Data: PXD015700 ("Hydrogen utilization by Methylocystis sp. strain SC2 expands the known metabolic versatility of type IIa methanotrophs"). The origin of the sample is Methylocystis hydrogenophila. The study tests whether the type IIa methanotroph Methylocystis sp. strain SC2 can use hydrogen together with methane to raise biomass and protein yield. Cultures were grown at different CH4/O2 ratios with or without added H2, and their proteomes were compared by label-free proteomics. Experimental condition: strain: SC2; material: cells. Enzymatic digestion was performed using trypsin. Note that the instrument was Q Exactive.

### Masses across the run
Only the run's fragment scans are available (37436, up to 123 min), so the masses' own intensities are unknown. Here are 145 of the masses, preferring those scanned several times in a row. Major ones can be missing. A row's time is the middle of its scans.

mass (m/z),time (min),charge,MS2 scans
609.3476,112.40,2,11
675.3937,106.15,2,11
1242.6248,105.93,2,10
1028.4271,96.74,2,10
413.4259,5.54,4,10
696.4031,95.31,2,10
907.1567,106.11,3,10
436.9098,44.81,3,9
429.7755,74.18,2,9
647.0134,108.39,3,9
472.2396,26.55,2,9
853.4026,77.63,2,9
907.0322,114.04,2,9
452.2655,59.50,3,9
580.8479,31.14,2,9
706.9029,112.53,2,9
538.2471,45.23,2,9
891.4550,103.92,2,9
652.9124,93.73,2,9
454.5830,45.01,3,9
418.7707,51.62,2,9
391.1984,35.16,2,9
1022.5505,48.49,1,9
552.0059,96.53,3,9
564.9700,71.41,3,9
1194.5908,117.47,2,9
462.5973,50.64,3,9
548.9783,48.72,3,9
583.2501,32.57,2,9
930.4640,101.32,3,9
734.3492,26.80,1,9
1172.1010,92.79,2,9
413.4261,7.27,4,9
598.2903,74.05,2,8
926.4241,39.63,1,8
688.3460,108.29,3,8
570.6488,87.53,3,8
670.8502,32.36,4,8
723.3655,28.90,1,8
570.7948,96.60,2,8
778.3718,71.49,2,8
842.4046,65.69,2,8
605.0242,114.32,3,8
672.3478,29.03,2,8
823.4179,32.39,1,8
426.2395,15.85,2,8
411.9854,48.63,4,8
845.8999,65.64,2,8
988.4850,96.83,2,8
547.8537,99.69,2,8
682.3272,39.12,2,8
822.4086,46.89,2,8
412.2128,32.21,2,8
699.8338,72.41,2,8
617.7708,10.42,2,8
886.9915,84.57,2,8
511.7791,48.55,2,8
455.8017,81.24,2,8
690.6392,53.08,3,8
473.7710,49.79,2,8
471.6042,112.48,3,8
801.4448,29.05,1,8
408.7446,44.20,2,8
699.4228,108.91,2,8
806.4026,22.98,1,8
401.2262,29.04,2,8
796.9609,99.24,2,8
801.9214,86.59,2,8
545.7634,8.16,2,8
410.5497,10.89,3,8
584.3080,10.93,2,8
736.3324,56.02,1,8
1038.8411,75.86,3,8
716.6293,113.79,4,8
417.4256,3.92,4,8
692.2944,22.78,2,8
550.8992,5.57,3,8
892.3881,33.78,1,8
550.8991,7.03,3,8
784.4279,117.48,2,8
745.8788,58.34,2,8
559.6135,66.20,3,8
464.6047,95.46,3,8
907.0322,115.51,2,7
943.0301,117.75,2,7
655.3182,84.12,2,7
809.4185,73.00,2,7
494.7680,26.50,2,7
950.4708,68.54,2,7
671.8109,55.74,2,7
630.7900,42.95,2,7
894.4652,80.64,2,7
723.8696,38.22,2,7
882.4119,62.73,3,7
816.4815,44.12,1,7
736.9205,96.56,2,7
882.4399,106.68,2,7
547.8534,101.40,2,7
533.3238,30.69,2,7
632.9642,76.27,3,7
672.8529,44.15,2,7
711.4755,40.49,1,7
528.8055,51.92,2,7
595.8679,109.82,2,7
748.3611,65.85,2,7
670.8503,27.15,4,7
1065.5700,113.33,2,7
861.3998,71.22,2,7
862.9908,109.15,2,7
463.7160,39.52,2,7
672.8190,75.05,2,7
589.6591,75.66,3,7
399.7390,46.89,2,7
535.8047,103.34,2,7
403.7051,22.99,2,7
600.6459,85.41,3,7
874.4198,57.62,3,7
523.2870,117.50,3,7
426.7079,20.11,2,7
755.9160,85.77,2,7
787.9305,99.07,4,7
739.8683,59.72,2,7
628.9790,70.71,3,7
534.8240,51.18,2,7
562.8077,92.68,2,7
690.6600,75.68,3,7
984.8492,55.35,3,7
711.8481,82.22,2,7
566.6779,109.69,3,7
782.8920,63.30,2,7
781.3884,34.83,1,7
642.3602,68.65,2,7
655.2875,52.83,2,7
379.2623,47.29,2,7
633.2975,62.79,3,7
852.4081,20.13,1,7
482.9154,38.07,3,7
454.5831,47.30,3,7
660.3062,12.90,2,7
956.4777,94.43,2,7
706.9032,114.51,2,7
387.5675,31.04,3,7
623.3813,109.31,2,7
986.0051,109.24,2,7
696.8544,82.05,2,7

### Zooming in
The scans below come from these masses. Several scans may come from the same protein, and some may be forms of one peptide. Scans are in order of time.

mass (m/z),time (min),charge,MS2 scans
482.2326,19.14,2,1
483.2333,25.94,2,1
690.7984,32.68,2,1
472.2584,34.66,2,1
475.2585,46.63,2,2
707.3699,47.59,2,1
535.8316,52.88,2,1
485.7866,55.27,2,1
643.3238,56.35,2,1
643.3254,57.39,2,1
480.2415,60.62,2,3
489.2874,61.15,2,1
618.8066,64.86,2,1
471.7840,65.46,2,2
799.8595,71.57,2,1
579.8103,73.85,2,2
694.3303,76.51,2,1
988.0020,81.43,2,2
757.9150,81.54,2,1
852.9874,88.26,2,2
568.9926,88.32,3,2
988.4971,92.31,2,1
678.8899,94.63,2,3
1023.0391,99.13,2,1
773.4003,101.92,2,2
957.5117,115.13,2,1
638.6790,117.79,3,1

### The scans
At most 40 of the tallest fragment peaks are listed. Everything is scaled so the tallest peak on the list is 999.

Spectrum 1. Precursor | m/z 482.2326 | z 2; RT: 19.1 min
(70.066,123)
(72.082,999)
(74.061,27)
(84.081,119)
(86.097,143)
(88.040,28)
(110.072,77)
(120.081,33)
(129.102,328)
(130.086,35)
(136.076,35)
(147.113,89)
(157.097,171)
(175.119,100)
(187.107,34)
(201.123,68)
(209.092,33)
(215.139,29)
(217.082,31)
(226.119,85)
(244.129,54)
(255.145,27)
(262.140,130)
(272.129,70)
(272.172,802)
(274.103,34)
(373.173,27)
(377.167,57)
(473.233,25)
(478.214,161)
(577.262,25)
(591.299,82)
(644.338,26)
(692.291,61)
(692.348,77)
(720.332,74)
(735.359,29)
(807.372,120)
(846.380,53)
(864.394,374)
Assignments: 72.082 = imm(V), 74.061 = imm(T), 84.081 = imm(K-NH3), 86.097 = imm(L/I), 88.040 = imm(D), 129.102 = a2, 130.086 = y1-NH3, 147.113 = y1, 157.097 = b2, 215.139 = internal TI, 217.082 = internal DT, 244.129 = a3, 262.140 = y2, 274.103 = internal GDT, 373.173 = b4, 377.167 = y3, 473.233 = precursor-H2O^2, 478.214 = y4, 591.299 = y5, 692.348 = y6, 807.372 = y7, 846.380 = y8-H2O, 864.394 = y8
ID: VGDTITDDK
How sure: firm, 99%
Not ruled out: none found
Protein: Elongation factor 4 (lepA, A0ABX6EJT7, Methylocystis rosea)

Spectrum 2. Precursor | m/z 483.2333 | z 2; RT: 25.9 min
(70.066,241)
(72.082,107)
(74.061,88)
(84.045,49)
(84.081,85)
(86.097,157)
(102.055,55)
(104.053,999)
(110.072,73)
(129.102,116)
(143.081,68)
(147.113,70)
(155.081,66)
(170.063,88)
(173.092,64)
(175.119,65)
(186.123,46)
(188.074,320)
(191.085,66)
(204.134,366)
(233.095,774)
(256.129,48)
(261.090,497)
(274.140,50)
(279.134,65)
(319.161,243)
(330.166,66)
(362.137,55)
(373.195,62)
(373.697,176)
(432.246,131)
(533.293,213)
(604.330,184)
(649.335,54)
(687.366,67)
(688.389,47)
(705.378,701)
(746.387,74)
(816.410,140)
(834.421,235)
Assignments: 74.061 = imm(T), 84.045 = imm(E-H2O), 84.081 = imm(K-NH3), 86.097 = imm(L/I), 102.055 = imm(E), 104.053 = imm(M), 129.102 = y1-H2O, 147.113 = y1, 155.081 = internal TA-H2O, 173.092 = internal TA, 186.123 = y2-H2O, 204.134 = y2, 233.095 = a2, 256.129 = internal TAT-H2O, 261.090 = b2, 274.140 = internal TAT, 319.161 = y3, 330.166 = internal TLD, 362.137 = b3, 432.246 = y4, 533.293 = y5, 604.330 = y6, 687.366 = y7-H2O, 705.378 = y7, 816.410 = y8-H2O, 834.421 = y8
ID: METATLDGK
How sure: firm, 99%
Not ruled out: none found
Protein: Formylmethanofuran dehydrogenase (EHO51_08990, A0A3G8M5J2, Methylocystis rosea)

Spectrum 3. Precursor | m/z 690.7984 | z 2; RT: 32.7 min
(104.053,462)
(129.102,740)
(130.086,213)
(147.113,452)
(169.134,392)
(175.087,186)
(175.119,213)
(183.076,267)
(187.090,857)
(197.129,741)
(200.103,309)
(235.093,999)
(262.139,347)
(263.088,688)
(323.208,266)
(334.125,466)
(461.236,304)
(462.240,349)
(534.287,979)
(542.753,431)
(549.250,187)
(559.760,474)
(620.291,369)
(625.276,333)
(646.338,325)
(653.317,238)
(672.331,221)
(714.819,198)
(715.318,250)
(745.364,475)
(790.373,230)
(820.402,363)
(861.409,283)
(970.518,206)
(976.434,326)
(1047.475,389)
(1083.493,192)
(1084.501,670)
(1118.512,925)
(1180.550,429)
Assignments: 104.053 = imm(M), 129.102 = y1-H2O, 130.086 = y1-NH3, 147.113 = y1, 235.093 = a2, 262.139 = y2, 263.088 = b2, 334.125 = b3, 559.760 = y10^2, 625.276 = y11^2, 653.317 = y5, 790.373 = y6, 861.409 = y7, 976.434 = y8, 1047.475 = y9, 1118.512 = y10
ID: MMAADAHYEVDK
How sure: firm, 99%
Not ruled out: none found
Protein: Elongation factor 4 (lepA, A0ABX6EJT7, Methylocystis rosea)

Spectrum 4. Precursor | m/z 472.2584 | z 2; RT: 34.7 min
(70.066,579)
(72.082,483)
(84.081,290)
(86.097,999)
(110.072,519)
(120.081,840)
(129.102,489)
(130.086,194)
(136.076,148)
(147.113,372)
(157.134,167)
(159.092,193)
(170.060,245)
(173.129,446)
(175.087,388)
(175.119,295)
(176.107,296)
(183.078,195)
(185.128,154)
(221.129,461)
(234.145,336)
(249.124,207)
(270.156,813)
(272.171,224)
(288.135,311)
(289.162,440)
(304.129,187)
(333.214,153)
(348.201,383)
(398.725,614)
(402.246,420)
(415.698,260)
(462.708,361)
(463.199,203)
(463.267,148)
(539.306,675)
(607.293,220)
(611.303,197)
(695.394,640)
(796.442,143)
Assignments: 72.082 = imm(V), 86.097 = imm(L/I), 110.072 = imm(H), 120.081 = imm(F), 175.119 = y1, 221.129 = a2, 249.124 = b2, 270.156 = y5^2, 288.135 = b3-H2O, 289.162 = y3, 348.201 = y7^2, 398.725 = y8^2, 402.246 = y4, 539.306 = y5, 695.394 = y7, 796.442 = y8
ID: FTGVHIGGR
How sure: firm, 99%
Not ruled out: none found
Protein: Formylmethanofuran dehydrogenase (EHO51_08990, A0A3G8M5J2, Methylocystis rosea)

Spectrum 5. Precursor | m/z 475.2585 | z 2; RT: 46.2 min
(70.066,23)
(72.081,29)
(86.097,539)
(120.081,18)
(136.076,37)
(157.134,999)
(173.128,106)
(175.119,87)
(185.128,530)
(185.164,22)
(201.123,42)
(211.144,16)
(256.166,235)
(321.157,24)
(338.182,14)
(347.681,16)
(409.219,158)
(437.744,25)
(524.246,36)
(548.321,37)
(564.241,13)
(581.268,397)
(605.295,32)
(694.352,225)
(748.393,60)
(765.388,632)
Assignments: 86.097 = imm(L/I), 136.076 = imm(Y), 157.134 = a2, 175.119 = y1, 185.128 = b2, 256.166 = b3, 321.157 = y2-NH3, 338.182 = y2, 347.681 = y6^2, 409.219 = y3, 524.246 = y4, 564.241 = y5-NH3, 581.268 = y5, 694.352 = y6, 765.388 = y7
ID: AIALGDAYR
How sure: firm, 99%
Not ruled out: none found
Protein: Formylmethanofuran dehydrogenase (EHO51_08990, A0A3G8M5J2, Methylocystis rosea)

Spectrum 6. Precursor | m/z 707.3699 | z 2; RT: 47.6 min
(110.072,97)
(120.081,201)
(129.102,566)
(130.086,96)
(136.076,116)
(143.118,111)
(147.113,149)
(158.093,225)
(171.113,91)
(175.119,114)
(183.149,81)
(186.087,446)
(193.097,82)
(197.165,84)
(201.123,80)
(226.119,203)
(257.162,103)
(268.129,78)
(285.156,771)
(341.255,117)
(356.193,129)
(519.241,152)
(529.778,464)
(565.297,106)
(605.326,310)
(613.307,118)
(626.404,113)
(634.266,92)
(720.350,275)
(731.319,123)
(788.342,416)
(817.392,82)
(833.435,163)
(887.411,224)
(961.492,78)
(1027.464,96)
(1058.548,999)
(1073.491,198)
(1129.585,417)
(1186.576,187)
Assignments: 129.102 = y1-H2O, 130.086 = y1-NH3, 147.113 = y1, 201.123 = y2-NH3, 341.255 = b3, 519.241 = y5, 626.404 = b5, 634.266 = y6, 731.319 = y7, 788.342 = y8, 887.411 = y9, 1073.491 = y10, 1186.576 = y11
ID: KVIWVGPDGDEAK
How sure: firm, 99%
Not ruled out: none found
Protein: Formylmethanofuran dehydrogenase (EHO51_08990, A0A3G8M5J2, Methylocystis rosea)

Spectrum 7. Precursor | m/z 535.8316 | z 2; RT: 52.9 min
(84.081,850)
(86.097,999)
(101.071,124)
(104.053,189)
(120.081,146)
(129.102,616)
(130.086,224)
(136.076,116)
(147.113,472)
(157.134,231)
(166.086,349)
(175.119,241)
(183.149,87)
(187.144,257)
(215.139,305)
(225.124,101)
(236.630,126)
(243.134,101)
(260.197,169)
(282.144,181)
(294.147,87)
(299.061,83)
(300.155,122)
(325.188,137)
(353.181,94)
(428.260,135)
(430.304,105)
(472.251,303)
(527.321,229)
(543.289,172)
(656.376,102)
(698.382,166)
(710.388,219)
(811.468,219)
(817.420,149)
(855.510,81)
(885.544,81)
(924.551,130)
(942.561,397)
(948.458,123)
Assignments: 84.081 = imm(K-NH3), 86.097 = imm(L/I), 129.102 = y1-H2O, 130.086 = y1-NH3, 147.113 = y1, 260.197 = y2, 282.144 = internal GEI-H2O, 300.155 = internal GEI, 430.304 = y4, 527.321 = precursor-NH3^2, 698.382 = b8, 811.468 = b9, 885.544 = y9, 924.551 = b10, 942.561 = y10
ID: KGGGEIVGLLK
How sure: firm, 99%
Not ruled out: none found
Protein: Malate dehydrogenase (mdh, A0ABX6EFK9, Methylocystis rosea)

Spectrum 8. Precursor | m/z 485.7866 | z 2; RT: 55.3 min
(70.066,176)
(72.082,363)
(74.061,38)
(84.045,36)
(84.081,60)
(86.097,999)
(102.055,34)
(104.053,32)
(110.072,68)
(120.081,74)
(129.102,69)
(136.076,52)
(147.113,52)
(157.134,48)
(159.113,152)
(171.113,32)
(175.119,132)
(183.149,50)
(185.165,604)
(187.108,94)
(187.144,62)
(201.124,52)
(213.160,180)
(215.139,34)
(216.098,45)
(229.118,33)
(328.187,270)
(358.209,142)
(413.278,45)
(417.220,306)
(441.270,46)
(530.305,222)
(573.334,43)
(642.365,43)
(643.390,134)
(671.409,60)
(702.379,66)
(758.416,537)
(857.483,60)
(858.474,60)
Assignments: 72.082 = imm(V), 84.045 = imm(Q-NH3), 86.097 = imm(L/I), 171.113 = internal IG, 175.119 = y1, 185.165 = a2, 201.124 = internal DL-CO, 213.160 = b2, 229.118 = internal DL, 328.187 = b3, 413.278 = a4, 417.220 = y4, 441.270 = b4, 530.305 = y5, 643.390 = y6, 758.416 = y7, 857.483 = y8
ID: LVDLIGGQR
How sure: firm, 99%
Not ruled out: none found
Protein: Signal peptide peptidase SppA (sppA, A0ABX6EKL0, Methylocystis rosea)

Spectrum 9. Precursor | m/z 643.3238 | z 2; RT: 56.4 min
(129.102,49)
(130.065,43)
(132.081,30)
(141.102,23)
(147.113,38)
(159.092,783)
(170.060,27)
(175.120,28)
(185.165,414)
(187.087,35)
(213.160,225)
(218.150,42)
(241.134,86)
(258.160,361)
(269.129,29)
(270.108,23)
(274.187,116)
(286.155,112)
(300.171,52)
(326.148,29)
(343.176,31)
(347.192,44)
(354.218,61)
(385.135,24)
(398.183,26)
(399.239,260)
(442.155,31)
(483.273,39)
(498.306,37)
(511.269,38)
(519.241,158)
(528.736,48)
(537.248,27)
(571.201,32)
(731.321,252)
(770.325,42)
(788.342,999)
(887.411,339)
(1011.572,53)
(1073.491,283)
Relative to scan 6, the neutral mass is about 128.09 Da lighter. Recurring here: scan 6's y1, y5, y7, y8, y9 and y10. Moved by the same mass: that scan's b3 to 213.160 (b2 here), b5 to 498.306 (b4 here).
Assignments: 129.102 = y1-H2O, 147.113 = y1, 159.092 = imm(W), 185.165 = a2, 213.160 = b2, 218.150 = y2, 258.160 = internal WV-CO, 270.108 = internal GPD, 286.155 = internal WV, 300.171 = internal IW, 343.176 = internal WVG, 347.192 = y3, 385.135 = internal PDGD, 399.239 = b3, 498.306 = b4, 519.241 = y5, 528.736 = y10-NH3^2, 537.248 = y10^2, 731.321 = y7, 770.325 = y8-H2O, 788.342 = y8, 887.411 = y9, 1073.491 = y10
ID: VIWVGPDGDEAK
How sure: firm, 99%
Not ruled out: none found
Protein: Formylmethanofuran dehydrogenase (EHO51_08990, A0A3G8M5J2, Methylocystis rosea)

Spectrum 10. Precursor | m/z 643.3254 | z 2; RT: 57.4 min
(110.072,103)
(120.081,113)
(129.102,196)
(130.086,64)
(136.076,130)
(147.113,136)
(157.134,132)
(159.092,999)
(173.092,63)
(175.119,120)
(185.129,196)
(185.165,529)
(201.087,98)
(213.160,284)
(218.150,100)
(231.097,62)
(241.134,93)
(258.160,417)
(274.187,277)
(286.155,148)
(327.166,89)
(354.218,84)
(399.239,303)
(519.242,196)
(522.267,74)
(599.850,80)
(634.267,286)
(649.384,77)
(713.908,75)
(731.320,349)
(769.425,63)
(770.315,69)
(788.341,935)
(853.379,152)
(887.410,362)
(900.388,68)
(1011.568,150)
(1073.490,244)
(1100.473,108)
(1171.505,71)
The same precursor as scan 9. Recurring here: scan 9's b3, y1, y2, y5, y7, y8, y9 and y10.
Assignments: 129.102 = y1-H2O, 130.086 = y1-NH3, 147.113 = y1, 159.092 = imm(W), 173.092 = internal EA-CO, 185.165 = a2, 201.087 = internal EA, 213.160 = b2, 218.150 = y2, 258.160 = internal WV-CO, 286.155 = internal WV, 399.239 = b3, 519.242 = y5, 634.267 = y6, 731.320 = y7, 788.341 = y8, 887.410 = y9, 1073.490 = y10
ID: VIWVGPDGDEAK
How sure: firm, 99%
Not ruled out: none found
Protein: Formylmethanofuran dehydrogenase (EHO51_08990, A0A3G8M5J2, Methylocystis rosea)

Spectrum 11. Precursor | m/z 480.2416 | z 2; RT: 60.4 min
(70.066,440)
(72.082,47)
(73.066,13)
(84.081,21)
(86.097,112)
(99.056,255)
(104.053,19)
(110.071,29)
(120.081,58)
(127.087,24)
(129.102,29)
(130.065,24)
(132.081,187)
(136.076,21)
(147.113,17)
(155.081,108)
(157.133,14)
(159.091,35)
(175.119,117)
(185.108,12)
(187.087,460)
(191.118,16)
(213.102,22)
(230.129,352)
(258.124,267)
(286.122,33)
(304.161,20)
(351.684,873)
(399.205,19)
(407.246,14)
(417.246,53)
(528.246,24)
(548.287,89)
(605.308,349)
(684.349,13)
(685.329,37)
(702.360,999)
Assignments: 70.066 = imm(P), 86.097 = imm(L/I), 104.053 = imm(M), 127.087 = internal PG-CO, 155.081 = internal PG, 159.091 = imm(W), 175.119 = y1, 230.129 = a2, 258.124 = b2, 286.122 = internal PGM, 304.161 = y2, 351.684 = y6^2, 399.205 = internal PGML, 417.246 = y3, 528.246 = internal PGMLE, 548.287 = y4, 605.308 = y5, 684.349 = y6-H2O, 685.329 = y6-NH3, 702.360 = y6
ID: AWPGMLER
How sure: firm, 99%
Not ruled out: none found
Protein: Formylmethanofuran dehydrogenase (EHO51_08990, A0A3G8M5J2, Methylocystis rosea)

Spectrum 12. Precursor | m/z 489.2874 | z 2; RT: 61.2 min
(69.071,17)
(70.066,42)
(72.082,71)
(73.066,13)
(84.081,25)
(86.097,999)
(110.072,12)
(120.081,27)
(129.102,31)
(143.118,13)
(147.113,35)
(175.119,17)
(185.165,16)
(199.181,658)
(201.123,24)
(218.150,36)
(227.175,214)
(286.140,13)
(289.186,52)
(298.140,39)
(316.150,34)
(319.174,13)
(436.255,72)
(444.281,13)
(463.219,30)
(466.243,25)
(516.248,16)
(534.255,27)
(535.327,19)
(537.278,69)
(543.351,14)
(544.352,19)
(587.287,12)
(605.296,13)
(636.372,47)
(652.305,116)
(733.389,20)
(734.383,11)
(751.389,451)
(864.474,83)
Assignments: 72.082 = imm(V), 84.081 = imm(K-NH3), 86.097 = imm(L/I), 120.081 = imm(F), 129.102 = y1-H2O, 147.113 = y1, 199.181 = a2, 201.123 = y2-NH3, 218.150 = y2, 227.175 = b2, 289.186 = y3, 298.140 = internal DTV-H2O, 316.150 = internal DTV, 436.255 = y4, 463.219 = internal DTVF, 535.327 = y5, 636.372 = y6, 733.389 = y7-H2O
ID: LIDTVFAAK
How sure: firm, 99%
Not ruled out: none found
Protein: Zinc-finger domain-containing protein (EHO51_20030, A0A3G8MCW8, Methylocystis rosea)

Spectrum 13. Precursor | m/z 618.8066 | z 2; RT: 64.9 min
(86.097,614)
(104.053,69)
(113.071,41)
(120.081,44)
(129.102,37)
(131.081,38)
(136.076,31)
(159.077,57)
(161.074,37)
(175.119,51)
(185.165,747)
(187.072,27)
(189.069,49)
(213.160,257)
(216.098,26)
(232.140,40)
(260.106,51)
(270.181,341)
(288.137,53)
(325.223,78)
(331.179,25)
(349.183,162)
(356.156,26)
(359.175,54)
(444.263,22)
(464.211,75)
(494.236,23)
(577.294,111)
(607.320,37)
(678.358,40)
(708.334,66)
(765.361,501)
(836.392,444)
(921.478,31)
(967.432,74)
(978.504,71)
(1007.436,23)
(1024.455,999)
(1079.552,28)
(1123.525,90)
Assignments: 86.097 = imm(L/I), 104.053 = imm(M), 161.074 = internal GM-CO, 175.119 = y1, 185.165 = a2, 189.069 = internal GM, 213.160 = b2, 260.106 = internal GMA, 270.181 = b3, 288.137 = internal VGM, 349.183 = y3, 359.175 = internal VGMA, 464.211 = y4, 577.294 = y5, 708.334 = y6, 765.361 = y7, 836.392 = y8, 967.432 = y9, 1007.436 = y10-NH3, 1024.455 = y10, 1123.525 = y11
ID: IVGMAGMLDSSR
How sure: firm, 99%
Not ruled out: none found
Protein: Malate dehydrogenase (mdh, A0ABX6EFK9, Methylocystis rosea)

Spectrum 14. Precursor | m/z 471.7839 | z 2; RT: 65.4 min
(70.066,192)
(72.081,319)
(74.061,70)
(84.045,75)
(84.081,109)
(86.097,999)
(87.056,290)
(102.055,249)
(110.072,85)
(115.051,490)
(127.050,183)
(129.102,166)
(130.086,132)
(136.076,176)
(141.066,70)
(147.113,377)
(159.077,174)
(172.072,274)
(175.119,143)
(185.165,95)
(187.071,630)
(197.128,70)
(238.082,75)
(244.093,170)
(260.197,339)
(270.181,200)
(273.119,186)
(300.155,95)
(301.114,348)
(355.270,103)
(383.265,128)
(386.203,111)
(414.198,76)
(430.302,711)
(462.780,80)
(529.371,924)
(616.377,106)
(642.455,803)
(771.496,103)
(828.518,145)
Relative to scan 7, this peptide measures about 128.10 Da lighter. The peaks in common include that scan's y1, y2 and y4.
Assignments: 72.081 = imm(V), 84.045 = imm(E-H2O), 84.081 = imm(K-NH3), 86.097 = imm(L/I), 87.056 = a2, 102.055 = imm(E), 115.051 = b2, 129.102 = y1-H2O, 130.086 = y1-NH3, 147.113 = y1, 159.077 = internal GE-CO, 172.072 = b3, 187.071 = internal GE, 244.093 = internal GGE, 260.197 = y2, 270.181 = internal IVG, 273.119 = a4, 300.155 = internal GEI, 301.114 = b4, 355.270 = y3-H2O, 383.265 = internal IVGL, 386.203 = a5, 414.198 = b5, 430.302 = y4, 462.780 = precursor-H2O^2, 529.371 = y5, 642.455 = y6, 771.496 = y7, 828.518 = y8
ID: GGGEIVGLLK
How sure: firm, 99%
Not ruled out: none found
Protein: Malate dehydrogenase (mdh, A0ABX6EFK9, Methylocystis rosea)

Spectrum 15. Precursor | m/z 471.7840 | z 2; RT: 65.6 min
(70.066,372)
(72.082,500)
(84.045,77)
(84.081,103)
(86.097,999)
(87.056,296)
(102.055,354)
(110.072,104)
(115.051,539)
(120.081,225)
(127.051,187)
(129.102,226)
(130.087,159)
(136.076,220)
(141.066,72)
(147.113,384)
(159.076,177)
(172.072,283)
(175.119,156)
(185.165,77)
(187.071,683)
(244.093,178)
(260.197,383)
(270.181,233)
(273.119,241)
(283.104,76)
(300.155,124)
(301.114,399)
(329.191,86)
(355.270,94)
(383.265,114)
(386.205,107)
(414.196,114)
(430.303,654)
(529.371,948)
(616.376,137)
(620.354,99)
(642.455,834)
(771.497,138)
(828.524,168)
The same precursor as scan 14 and at about the same time. The peaks in common include scan 14's b5, y1, y2, y4, y5, y6, y7 and y8.
Assignments: 72.082 = imm(V), 84.045 = imm(E-H2O), 84.081 = imm(K-NH3), 86.097 = imm(L/I), 87.056 = a2, 102.055 = imm(E), 115.051 = b2, 129.102 = y1-H2O, 130.087 = y1-NH3, 147.113 = y1, 159.076 = internal GE-CO, 172.072 = b3, 187.071 = internal GE, 244.093 = internal GGE, 260.197 = y2, 270.181 = internal IVG, 273.119 = a4, 283.104 = b4-H2O, 300.155 = internal GEI, 301.114 = b4, 355.270 = y3-H2O, 383.265 = internal IVGL, 386.205 = a5, 414.196 = b5, 430.303 = y4, 529.371 = y5, 642.455 = y6, 771.497 = y7, 828.524 = y8
ID: GGGEIVGLLK
How sure: firm, 99%
Not ruled out: none found
Protein: Malate dehydrogenase (mdh, A0ABX6EFK9, Methylocystis rosea)

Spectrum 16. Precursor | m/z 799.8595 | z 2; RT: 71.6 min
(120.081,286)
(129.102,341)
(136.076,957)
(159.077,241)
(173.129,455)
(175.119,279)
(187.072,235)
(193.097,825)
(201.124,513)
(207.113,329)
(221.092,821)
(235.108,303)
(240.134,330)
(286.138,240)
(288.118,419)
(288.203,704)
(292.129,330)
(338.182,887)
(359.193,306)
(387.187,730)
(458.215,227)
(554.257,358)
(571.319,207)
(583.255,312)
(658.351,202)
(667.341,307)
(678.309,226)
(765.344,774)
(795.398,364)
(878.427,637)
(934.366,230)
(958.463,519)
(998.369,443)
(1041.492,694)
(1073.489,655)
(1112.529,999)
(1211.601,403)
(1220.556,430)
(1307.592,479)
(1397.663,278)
Assignments: 120.081 = imm(F), 136.076 = imm(Y), 159.077 = internal AS, 175.119 = y1, 193.097 = a2, 207.113 = internal YA-CO, 221.092 = b2, 235.108 = internal YA, 292.129 = b3, 338.182 = y2, 554.257 = y4, 667.341 = y5, 795.398 = y6, 958.463 = y7, 1073.489 = y8, 1220.556 = y9, 1307.592 = y10
ID: GYASFDYQLTDYR
How sure: tentative, 50%
Not ruled out: GYASFDYQITDYR (tentative, 50%)
The I/L forms fit the peaks equally well.
Protein: Elongation factor 4 (lepA, A0ABX6EJT7, Methylocystis rosea)
Probably mixed in: VTGEVAYLSAMEEAK, charge 2, m/z 799.39; its peaks: 201.124 = b2, 387.187 = b4, 678.309 = y6, 765.344 = y7, 878.427 = y8, 1041.492 = y9, 1112.529 = y10, 1211.601 = y11, 1397.663 = y13

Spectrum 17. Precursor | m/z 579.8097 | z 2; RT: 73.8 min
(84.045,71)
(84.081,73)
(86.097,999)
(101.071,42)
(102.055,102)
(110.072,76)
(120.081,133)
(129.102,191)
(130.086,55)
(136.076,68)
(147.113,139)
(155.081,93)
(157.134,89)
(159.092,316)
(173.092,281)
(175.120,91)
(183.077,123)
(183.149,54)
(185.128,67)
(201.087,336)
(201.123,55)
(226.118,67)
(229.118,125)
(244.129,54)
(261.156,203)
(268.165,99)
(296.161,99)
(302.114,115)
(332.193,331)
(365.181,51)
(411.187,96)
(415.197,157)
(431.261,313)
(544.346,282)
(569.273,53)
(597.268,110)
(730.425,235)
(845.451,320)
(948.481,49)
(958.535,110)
Assignments: 84.045 = imm(E-H2O), 84.081 = imm(K-NH3), 86.097 = imm(L/I), 102.055 = a1, 129.102 = y1-H2O, 130.086 = y1-NH3, 147.113 = y1, 157.134 = internal AI-CO, 159.092 = imm(W), 173.092 = a2, 183.077 = b2-H2O, 185.128 = internal AI, 201.087 = b2, 201.123 = internal ID-CO, 229.118 = internal ID, 244.129 = y2-NH3, 261.156 = y2, 296.161 = b3-H2O, 302.114 = internal DW, 332.193 = y3, 411.187 = b4-H2O, 415.197 = internal IDW, 431.261 = y4, 544.346 = y5, 597.268 = b5-H2O, 730.425 = y6, 845.451 = y7, 958.535 = y8
ID: EAIDWLVANK
How sure: firm, 99%
Not ruled out: none found
Protein: Signal peptide peptidase SppA (sppA, A0ABX6EKL0, Methylocystis rosea)

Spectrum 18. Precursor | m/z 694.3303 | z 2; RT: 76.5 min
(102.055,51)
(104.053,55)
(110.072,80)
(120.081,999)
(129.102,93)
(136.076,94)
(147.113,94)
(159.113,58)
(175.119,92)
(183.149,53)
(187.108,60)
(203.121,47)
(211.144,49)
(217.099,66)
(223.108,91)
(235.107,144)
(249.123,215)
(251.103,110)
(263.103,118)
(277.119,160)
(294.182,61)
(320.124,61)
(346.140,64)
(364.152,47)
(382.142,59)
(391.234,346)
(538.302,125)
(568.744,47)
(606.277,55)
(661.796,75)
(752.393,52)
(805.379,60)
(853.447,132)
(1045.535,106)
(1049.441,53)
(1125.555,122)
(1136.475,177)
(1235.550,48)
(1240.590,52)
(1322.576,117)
Assignments: 120.081 = imm(F), 129.102 = y1-H2O, 147.113 = y1, 235.107 = a2, 263.103 = b2, 294.182 = y2, 320.124 = b3, 391.234 = y3, 538.302 = y4, 752.393 = y6, 853.447 = y7, 1125.555 = y10, 1240.590 = y11
ID: FDGSQTDVFPFK
How sure: firm, 99%
Not ruled out: none found
Protein: Sulfurtransferase (F7D13_07795, A0ABX6EH38, Methylocystis rosea)

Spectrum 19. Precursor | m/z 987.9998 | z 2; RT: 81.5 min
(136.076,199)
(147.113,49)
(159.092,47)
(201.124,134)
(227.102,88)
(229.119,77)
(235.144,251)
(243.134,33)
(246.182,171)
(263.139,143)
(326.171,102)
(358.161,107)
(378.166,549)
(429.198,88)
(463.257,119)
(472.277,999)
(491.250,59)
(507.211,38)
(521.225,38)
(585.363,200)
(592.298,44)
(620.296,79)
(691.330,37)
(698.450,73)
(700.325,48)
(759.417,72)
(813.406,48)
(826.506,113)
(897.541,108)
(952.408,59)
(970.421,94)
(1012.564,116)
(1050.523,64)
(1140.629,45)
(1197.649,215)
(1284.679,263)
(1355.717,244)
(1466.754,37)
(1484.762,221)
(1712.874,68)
Assignments: 136.076 = imm(Y), 147.113 = y1, 201.124 = internal DI-CO, 227.102 = internal PE, 229.119 = internal DI, 235.144 = a2, 243.134 = internal IE, 246.182 = y2, 263.139 = b2, 326.171 = internal PEV, 358.161 = internal DIE, 378.166 = b3, 429.198 = internal DIEA, 463.257 = a4, 472.277 = y4, 491.250 = b4, 585.363 = y5, 592.298 = a5, 620.296 = b5, 691.330 = b6, 698.450 = y6, 826.506 = y8, 897.541 = y9, 1012.564 = y10, 1140.629 = y11, 1197.649 = y12, 1284.679 = y13, 1355.717 = y14, 1466.754 = y15-H2O, 1484.762 = y15, 1712.874 = y17
ID: YVDIEASGQDAGALLPEVK
How sure: firm, 99%
Not ruled out: none found
Protein: Zinc-finger domain-containing protein (EHO51_20030, A0A3G8MCW8, Methylocystis rosea)

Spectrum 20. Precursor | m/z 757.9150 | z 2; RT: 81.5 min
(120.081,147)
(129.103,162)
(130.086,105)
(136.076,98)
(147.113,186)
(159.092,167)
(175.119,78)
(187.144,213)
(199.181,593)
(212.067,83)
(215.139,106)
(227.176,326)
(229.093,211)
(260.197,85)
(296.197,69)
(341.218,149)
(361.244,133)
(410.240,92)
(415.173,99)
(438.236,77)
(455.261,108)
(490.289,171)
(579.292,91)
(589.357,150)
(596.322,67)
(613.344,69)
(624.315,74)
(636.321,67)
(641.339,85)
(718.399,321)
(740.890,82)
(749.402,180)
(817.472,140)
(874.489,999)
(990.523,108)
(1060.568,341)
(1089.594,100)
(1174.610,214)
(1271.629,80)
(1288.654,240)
Assignments: 129.103 = y1-H2O, 130.086 = y1-NH3, 147.113 = y1, 159.092 = imm(W), 187.144 = internal TI-CO, 199.181 = a2, 215.139 = internal TI, 227.176 = b2, 229.093 = internal NN, 260.197 = y2, 341.218 = b3, 361.244 = y3, 415.173 = internal NNW, 438.236 = b4-NH3, 455.261 = b4, 490.289 = y4, 579.292 = y10-NH3^2, 589.357 = y5, 613.344 = a5, 624.315 = b5-NH3, 636.321 = y11-NH3^2, 641.339 = b5, 718.399 = y6, 749.402 = precursor-NH3^2, 817.472 = y7, 874.489 = y8, 1060.568 = y9, 1174.610 = y10, 1271.629 = y11-NH3, 1288.654 = y11
ID: LLNNWGVEVETIK
How sure: firm, 99%
Not ruled out: none found
Protein: Signal peptide peptidase SppA (sppA, A0ABX6EKL0, Methylocystis rosea)

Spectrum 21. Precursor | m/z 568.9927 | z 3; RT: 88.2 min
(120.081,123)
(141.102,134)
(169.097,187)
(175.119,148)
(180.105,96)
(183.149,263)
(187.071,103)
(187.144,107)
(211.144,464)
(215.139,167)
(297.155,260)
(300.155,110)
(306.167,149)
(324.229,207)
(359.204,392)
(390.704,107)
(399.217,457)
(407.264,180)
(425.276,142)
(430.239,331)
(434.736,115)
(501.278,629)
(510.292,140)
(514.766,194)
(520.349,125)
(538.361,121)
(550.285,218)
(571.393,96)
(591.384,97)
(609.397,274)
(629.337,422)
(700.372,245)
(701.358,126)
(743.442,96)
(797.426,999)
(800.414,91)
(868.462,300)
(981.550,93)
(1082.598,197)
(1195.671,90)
Assignments: 141.102 = internal AP-CO, 169.097 = internal AP, 175.119 = y1, 180.105 = y3^2, 183.149 = internal IP-CO, 187.071 = b2, 187.144 = internal IT-CO, 211.144 = internal IP, 215.139 = internal IT, 297.155 = internal PAQ, 300.155 = b3, 306.167 = y6-H2O^2, 324.229 = internal IPL, 359.204 = y3, 390.704 = y8-NH3^2, 399.217 = y8^2, 425.276 = internal PLIT, 430.239 = y4, 434.736 = y9^2, 501.278 = y5, 510.292 = b5, 538.361 = internal PLITL, 609.397 = internal PLITLA, 629.337 = y6, 700.372 = y7, 797.426 = y8, 868.462 = y9, 981.550 = y10, 1082.598 = y11, 1195.671 = y12
ID: ADIPLITLAPAQAAPSR
How sure: firm, 99%
Not ruled out: none found
Protein: Formylmethanofuran dehydrogenase (EHO51_08990, A0A3G8M5J2, Methylocystis rosea)

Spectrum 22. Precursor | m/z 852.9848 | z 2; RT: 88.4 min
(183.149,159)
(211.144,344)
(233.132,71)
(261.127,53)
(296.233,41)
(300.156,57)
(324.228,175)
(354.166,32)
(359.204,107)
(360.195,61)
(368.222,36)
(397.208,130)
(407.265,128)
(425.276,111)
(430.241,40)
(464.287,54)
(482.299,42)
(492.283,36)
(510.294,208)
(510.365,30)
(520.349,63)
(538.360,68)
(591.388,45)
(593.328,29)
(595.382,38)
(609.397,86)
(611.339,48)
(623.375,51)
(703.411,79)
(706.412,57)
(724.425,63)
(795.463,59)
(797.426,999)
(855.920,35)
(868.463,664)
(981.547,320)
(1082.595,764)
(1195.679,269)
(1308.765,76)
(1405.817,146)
Same neutral mass as scan 21, at another charge and at about the same time. Shared peaks include scan 21's b5, y3, y4, y8, y9, y10, y11 and y12.
Assignments: 183.149 = internal IP-CO, 211.144 = internal IP, 300.156 = b3, 324.228 = internal IPL, 359.204 = y3, 397.208 = b4, 425.276 = internal PLIT, 430.241 = y4, 482.299 = a5, 492.283 = b5-H2O, 510.294 = b5, 538.360 = internal PLITL, 595.382 = a6, 609.397 = internal PLITLA, 623.375 = b6, 703.411 = y14^2, 706.412 = b7-H2O, 724.425 = b7, 797.426 = y8, 868.463 = y9, 981.547 = y10, 1082.595 = y11, 1195.679 = y12, 1308.765 = y13, 1405.817 = y14
ID: ADIPLITLAPAQAAPSR
How sure: firm, 99%
Not ruled out: none found
Protein: Formylmethanofuran dehydrogenase (EHO51_08990, A0A3G8M5J2, Methylocystis rosea)

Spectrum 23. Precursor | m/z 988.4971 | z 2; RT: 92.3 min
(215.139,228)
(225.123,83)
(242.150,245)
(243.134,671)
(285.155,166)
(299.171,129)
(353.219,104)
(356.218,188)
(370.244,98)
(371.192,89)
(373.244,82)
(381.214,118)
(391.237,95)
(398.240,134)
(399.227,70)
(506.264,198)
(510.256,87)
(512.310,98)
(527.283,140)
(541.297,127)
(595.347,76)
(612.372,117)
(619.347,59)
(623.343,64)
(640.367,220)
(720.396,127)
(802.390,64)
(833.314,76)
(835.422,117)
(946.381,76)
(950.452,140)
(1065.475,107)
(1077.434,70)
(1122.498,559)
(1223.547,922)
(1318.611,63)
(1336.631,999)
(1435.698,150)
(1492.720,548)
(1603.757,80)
Assignments: 215.139 = a2, 225.123 = b2-H2O, 242.150 = internal LQ, 243.134 = b2, 285.155 = internal QGV, 299.171 = internal LQG, 356.218 = b3, 371.192 = internal ELQ, 391.237 = y3, 398.240 = internal LQGV, 506.264 = y4, 541.297 = b5, 612.372 = a6, 619.347 = y5, 623.343 = b6-NH3, 640.367 = b6, 720.396 = y6, 835.422 = y7, 950.452 = y8, 1065.475 = y9, 1122.498 = y10, 1223.547 = y11, 1318.611 = y12-H2O, 1336.631 = y12, 1435.698 = y13, 1492.720 = y14, 1603.757 = y15-NH3
ID: LELQGVITGDDDTIDMIK
How sure: firm, 99%
Not ruled out: none found
Protein: Signal peptide peptidase SppA (sppA, A0ABX6EKL0, Methylocystis rosea)

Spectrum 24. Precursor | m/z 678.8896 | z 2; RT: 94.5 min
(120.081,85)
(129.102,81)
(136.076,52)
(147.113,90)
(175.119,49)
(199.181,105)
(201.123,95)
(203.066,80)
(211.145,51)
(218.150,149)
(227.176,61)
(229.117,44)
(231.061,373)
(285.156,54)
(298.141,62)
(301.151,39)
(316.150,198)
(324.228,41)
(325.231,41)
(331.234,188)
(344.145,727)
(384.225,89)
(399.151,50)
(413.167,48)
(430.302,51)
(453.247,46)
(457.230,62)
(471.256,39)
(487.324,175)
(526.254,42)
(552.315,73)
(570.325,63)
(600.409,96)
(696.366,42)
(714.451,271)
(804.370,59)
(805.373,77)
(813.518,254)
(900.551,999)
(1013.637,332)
Assignments: 129.102 = y1-H2O, 147.113 = y1, 199.181 = internal LL-CO, 201.123 = y2-NH3, 203.066 = a2, 218.150 = y2, 227.176 = internal LL, 229.117 = internal DL, 231.061 = b2, 285.156 = internal NLG, 301.151 = internal SVN, 316.150 = a3, 331.234 = y3, 344.145 = b3, 384.225 = internal VNLG, 430.302 = y4, 457.230 = b4, 487.324 = y5, 526.254 = b5-H2O, 600.409 = y6, 714.451 = y7, 813.518 = y8, 900.551 = y9, 1013.637 = y10
ID: DDLLSVNLGVIAK
How sure: firm, 99%
Not ruled out: none found
Protein: Malate dehydrogenase (mdh, A0ABX6EFK9, Methylocystis rosea)

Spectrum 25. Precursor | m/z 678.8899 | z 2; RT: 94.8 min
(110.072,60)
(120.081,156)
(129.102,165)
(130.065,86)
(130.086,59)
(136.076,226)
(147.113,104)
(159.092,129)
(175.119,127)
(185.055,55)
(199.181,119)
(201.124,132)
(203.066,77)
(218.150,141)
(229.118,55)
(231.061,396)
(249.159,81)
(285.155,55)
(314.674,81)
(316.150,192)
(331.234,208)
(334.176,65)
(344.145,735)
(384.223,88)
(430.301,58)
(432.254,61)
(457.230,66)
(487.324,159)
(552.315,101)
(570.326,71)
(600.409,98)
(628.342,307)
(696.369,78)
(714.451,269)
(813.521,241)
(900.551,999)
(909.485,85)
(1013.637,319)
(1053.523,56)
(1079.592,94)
The same precursor as scan 24 and at about the same time. Shared peaks include scan 24's y3, y4, y5, y6, y7, y8, y9 and y10.
Assignments: 129.102 = y1-H2O, 130.086 = y1-NH3, 147.113 = y1, 201.124 = y2-NH3, 203.066 = a2, 218.150 = y2, 229.118 = internal DL, 231.061 = b2, 285.155 = internal NLG, 316.150 = a3, 331.234 = y3, 344.145 = b3, 384.223 = internal VNLG, 430.301 = y4, 457.230 = b4, 487.324 = y5, 600.409 = y6, 714.451 = y7, 813.521 = y8, 900.551 = y9, 1013.637 = y10
ID: DDLLSVNLGVIAK
How sure: firm, 99%
Not ruled out: none found
Protein: Malate dehydrogenase (mdh, A0ABX6EFK9, Methylocystis rosea)

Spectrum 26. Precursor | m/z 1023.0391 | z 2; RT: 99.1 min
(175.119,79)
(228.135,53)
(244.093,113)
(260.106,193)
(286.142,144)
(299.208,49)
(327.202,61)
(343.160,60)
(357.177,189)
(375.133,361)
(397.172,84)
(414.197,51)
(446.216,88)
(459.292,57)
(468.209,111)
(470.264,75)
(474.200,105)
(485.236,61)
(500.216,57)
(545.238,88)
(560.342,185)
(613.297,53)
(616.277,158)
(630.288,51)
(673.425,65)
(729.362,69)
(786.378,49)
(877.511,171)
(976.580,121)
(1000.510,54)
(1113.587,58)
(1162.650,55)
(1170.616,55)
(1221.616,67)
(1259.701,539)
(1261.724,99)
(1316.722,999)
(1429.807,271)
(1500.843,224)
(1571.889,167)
Assignments: 244.093 = internal QD, 260.106 = b2, 286.142 = internal DVA, 343.160 = internal QDV, 357.177 = internal DVAA, 375.133 = b3, 414.197 = internal QDVA, 459.292 = y4, 474.200 = b4, 545.238 = b5, 560.342 = y5, 616.277 = b6, 673.425 = y6, 729.362 = b7, 786.378 = b8, 877.511 = y8, 976.580 = y9, 1162.650 = y11, 1259.701 = y12, 1316.722 = y13, 1429.807 = y14, 1500.843 = y15, 1571.889 = y16
ID: MQDVAALGPGEVGFITAQIK
How sure: firm, 99%
Not ruled out: none found
Protein: Elongation factor 4 (lepA, A0ABX6EJT7, Methylocystis rosea)

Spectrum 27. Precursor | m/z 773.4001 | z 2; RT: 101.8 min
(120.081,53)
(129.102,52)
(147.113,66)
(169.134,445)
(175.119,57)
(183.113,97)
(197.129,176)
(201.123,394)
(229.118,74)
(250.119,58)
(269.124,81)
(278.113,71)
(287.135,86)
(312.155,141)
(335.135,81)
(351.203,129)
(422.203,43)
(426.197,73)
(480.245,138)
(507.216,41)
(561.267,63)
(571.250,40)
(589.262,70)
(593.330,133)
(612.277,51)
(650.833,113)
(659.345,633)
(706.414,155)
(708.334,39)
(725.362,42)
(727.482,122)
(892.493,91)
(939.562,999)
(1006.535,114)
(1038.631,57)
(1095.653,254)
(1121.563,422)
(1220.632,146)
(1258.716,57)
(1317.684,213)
Assignments: 120.081 = imm(F), 129.102 = y1-H2O, 147.113 = y1, 169.134 = internal VP-CO, 197.129 = internal VP, 201.123 = a2, 229.118 = b2, 312.155 = internal PVD, 351.203 = y3, 426.197 = internal PVDN, 480.245 = y4, 593.330 = y5, 612.277 = internal PVDNW, 650.833 = y11-NH3^2, 659.345 = y11^2, 706.414 = y6, 725.362 = internal PVDNWL, 892.493 = y7, 1006.535 = y8, 1121.563 = y9, 1220.632 = y10, 1317.684 = y11
ID: EVPVDNWLIEGFK
How sure: firm, 99%
Not ruled out: none found
Protein: Uncharacterized protein (EHO51_02130, A0A3G8M0Y0, Methylocystis rosea)
Probably mixed in: ATNYGVPDLVNLIR, charge 2, m/z 772.92; its peaks: 175.119 = y1, 287.135 = b3, 507.216 = b5, 727.482 = y6, 939.562 = y8, 1038.631 = y9, 1095.653 = y10, 1258.716 = y11

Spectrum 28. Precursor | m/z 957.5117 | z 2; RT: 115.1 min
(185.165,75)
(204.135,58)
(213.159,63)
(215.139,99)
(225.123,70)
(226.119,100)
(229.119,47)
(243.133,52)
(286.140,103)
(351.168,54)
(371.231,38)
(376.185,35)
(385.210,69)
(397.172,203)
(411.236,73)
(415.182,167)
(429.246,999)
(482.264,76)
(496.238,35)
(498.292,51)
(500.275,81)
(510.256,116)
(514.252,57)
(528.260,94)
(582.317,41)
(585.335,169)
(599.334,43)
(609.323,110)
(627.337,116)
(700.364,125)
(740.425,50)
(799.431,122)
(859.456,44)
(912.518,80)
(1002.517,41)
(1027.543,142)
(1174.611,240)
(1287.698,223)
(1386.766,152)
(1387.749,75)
Assignments: 185.165 = internal IV-CO, 204.135 = y2, 213.159 = internal IV, 215.139 = a2, 225.123 = b2-H2O, 226.119 = internal PQ, 229.119 = internal DI, 243.133 = b2, 286.140 = internal LGD, 376.185 = internal LFD, 385.210 = internal GDIV, 397.172 = b4-H2O, 411.236 = y4-H2O, 415.182 = b4, 429.246 = y4, 510.256 = b5-H2O, 585.335 = y6, 609.323 = b6-H2O, 627.337 = b6, 700.364 = y7, 740.425 = b7, 799.431 = y8, 912.518 = y9, 1002.517 = b9, 1027.543 = y10, 1174.611 = y11, 1287.698 = y12, 1386.766 = y13
ID: ELGDIVLFDIVDGVPQGK
How sure: firm, 99%
Not ruled out: none found
Protein: Malate dehydrogenase (mdh, A0ABX6EFK9, Methylocystis rosea)

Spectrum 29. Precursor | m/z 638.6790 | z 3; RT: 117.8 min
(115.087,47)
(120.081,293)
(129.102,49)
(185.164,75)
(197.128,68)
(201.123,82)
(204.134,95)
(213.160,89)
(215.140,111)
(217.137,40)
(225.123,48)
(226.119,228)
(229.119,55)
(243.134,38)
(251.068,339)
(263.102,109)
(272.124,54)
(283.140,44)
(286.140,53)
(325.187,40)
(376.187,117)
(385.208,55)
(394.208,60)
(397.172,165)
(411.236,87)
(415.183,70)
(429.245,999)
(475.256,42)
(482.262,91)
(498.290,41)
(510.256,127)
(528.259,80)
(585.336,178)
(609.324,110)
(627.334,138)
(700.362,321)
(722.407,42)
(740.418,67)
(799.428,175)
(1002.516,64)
Same neutral mass as scan 28, at another charge, but 3 min later. Recurring here: that scan's b6, b7, b9, y2, y4, y6, y7 and y8.
Assignments: 120.081 = imm(F), 129.102 = y1-H2O, 185.164 = internal IV-CO, 197.128 = internal VP, 201.123 = internal DI-CO, 204.134 = y2, 213.160 = internal IV, 215.140 = a2, 225.123 = b2-H2O, 226.119 = internal PQ, 229.119 = internal DI, 243.134 = b2, 263.102 = internal FD, 272.124 = internal VDG, 283.140 = internal PQG, 286.140 = internal LGD, 325.187 = internal VPQ, 376.187 = internal LFD, 385.208 = internal GDIV, 397.172 = b4-H2O, 411.236 = y4-H2O, 415.183 = b4, 429.245 = y4, 475.256 = internal VLFD, 510.256 = b5-H2O, 585.336 = y6, 609.324 = b6-H2O, 627.334 = b6, 700.362 = y7, 722.407 = b7-H2O, 740.418 = b7, 799.428 = y8, 1002.516 = b9
ID: ELGDIVLFDIVDGVPQGK
How sure: firm, 99%
Not ruled out: none found
Protein: Malate dehydrogenase (mdh, A0ABX6EFK9, Methylocystis rosea)

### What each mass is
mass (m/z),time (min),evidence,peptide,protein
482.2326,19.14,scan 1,VGDTITDDK,lepA
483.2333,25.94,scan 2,METATLDGK,Formylmethanofuran dehydrogenase (A0A3G8M5J2)
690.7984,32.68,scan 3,MMAADAHYEVDK,lepA
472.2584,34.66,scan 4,FTGVHIGGR,Formylmethanofuran dehydrogenase (A0A3G8M5J2)
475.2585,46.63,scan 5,AIALGDAYR,Formylmethanofuran dehydrogenase (A0A3G8M5J2)
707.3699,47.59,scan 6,KVIWVGPDGDEAK,Formylmethanofuran dehydrogenase (A0A3G8M5J2)
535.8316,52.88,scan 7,KGGGEIVGLLK,mdh
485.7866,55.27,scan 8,LVDLIGGQR,sppA
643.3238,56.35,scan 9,VIWVGPDGDEAK,Formylmethanofuran dehydrogenase (A0A3G8M5J2)
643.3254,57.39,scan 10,VIWVGPDGDEAK,Formylmethanofuran dehydrogenase (A0A3G8M5J2)
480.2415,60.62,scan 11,AWPGMLER,Formylmethanofuran dehydrogenase (A0A3G8M5J2)
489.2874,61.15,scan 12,LIDTVFAAK,Zinc-finger domain-containing protein (A0A3G8MCW8)
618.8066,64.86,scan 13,IVGMAGMLDSSR,mdh
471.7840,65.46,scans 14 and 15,GGGEIVGLLK,mdh
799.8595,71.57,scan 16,GYASFDYQLTDYR (I or L uncertain),lepA
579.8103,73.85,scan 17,EAIDWLVANK,sppA
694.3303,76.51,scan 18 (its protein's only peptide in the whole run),FDGSQTDVFPFK,Sulfurtransferase (A0ABX6EH38) (rests on one peptide)
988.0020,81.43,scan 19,YVDIEASGQDAGALLPEVK,Zinc-finger domain-containing protein (A0A3G8MCW8)
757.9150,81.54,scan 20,LLNNWGVEVETIK,sppA
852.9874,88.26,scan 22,ADIPLITLAPAQAAPSR,Formylmethanofuran dehydrogenase (A0A3G8M5J2)
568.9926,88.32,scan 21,ADIPLITLAPAQAAPSR,Formylmethanofuran dehydrogenase (A0A3G8M5J2)
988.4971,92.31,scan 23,LELQGVITGDDDTIDMIK,sppA
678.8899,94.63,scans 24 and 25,DDLLSVNLGVIAK,mdh
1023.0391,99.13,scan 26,MQDVAALGPGEVGFITAQIK,lepA
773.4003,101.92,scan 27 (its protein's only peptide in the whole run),EVPVDNWLIEGFK,Uncharacterized protein (A0A3G8M0Y0) (rests on one peptide)
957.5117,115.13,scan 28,ELGDIVLFDIVDGVPQGK,mdh
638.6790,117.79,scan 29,ELGDIVLFDIVDGVPQGK,mdh

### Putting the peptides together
- Scans 1, 3, 16 and 26: 4 peptides of Elongation factor 4 (lepA, A0ABX6EJT7, Methylocystis rosea). These scans cover residues 230-241, 249-268, 275-283 and 469-481 of its 601 residues.
- Scans 2, 4, 5, 6, 9, 10, 11, 21 and 22: 7 peptides of Formylmethanofuran dehydrogenase (EHO51_08990, A0A3G8M5J2, Methylocystis rosea). These scans cover residues 1-18, 101-108, 126-138, 222-230 and 294-310 of its 366 residues.
- Scans 7, 13, 14, 15, 24, 25, 28 and 29: 5 peptides of Malate dehydrogenase (mdh, A0ABX6EFK9, Methylocystis rosea). These scans cover residues 26-43, 90-102, 141-152 and 217-227 of its 320 residues.
- Scans 8, 17, 20 and 23: 4 peptides of Signal peptide peptidase SppA (sppA, A0ABX6EKL0, Methylocystis rosea). These scans cover residues 56-73, 159-171 and 238-256 of its 323 residues.
- Scans 12 and 19: 2 peptides of Zinc-finger domain-containing protein (EHO51_20030, A0A3G8MCW8, Methylocystis rosea). These scans cover residues 9-17 and 34-52 of its 81 residues.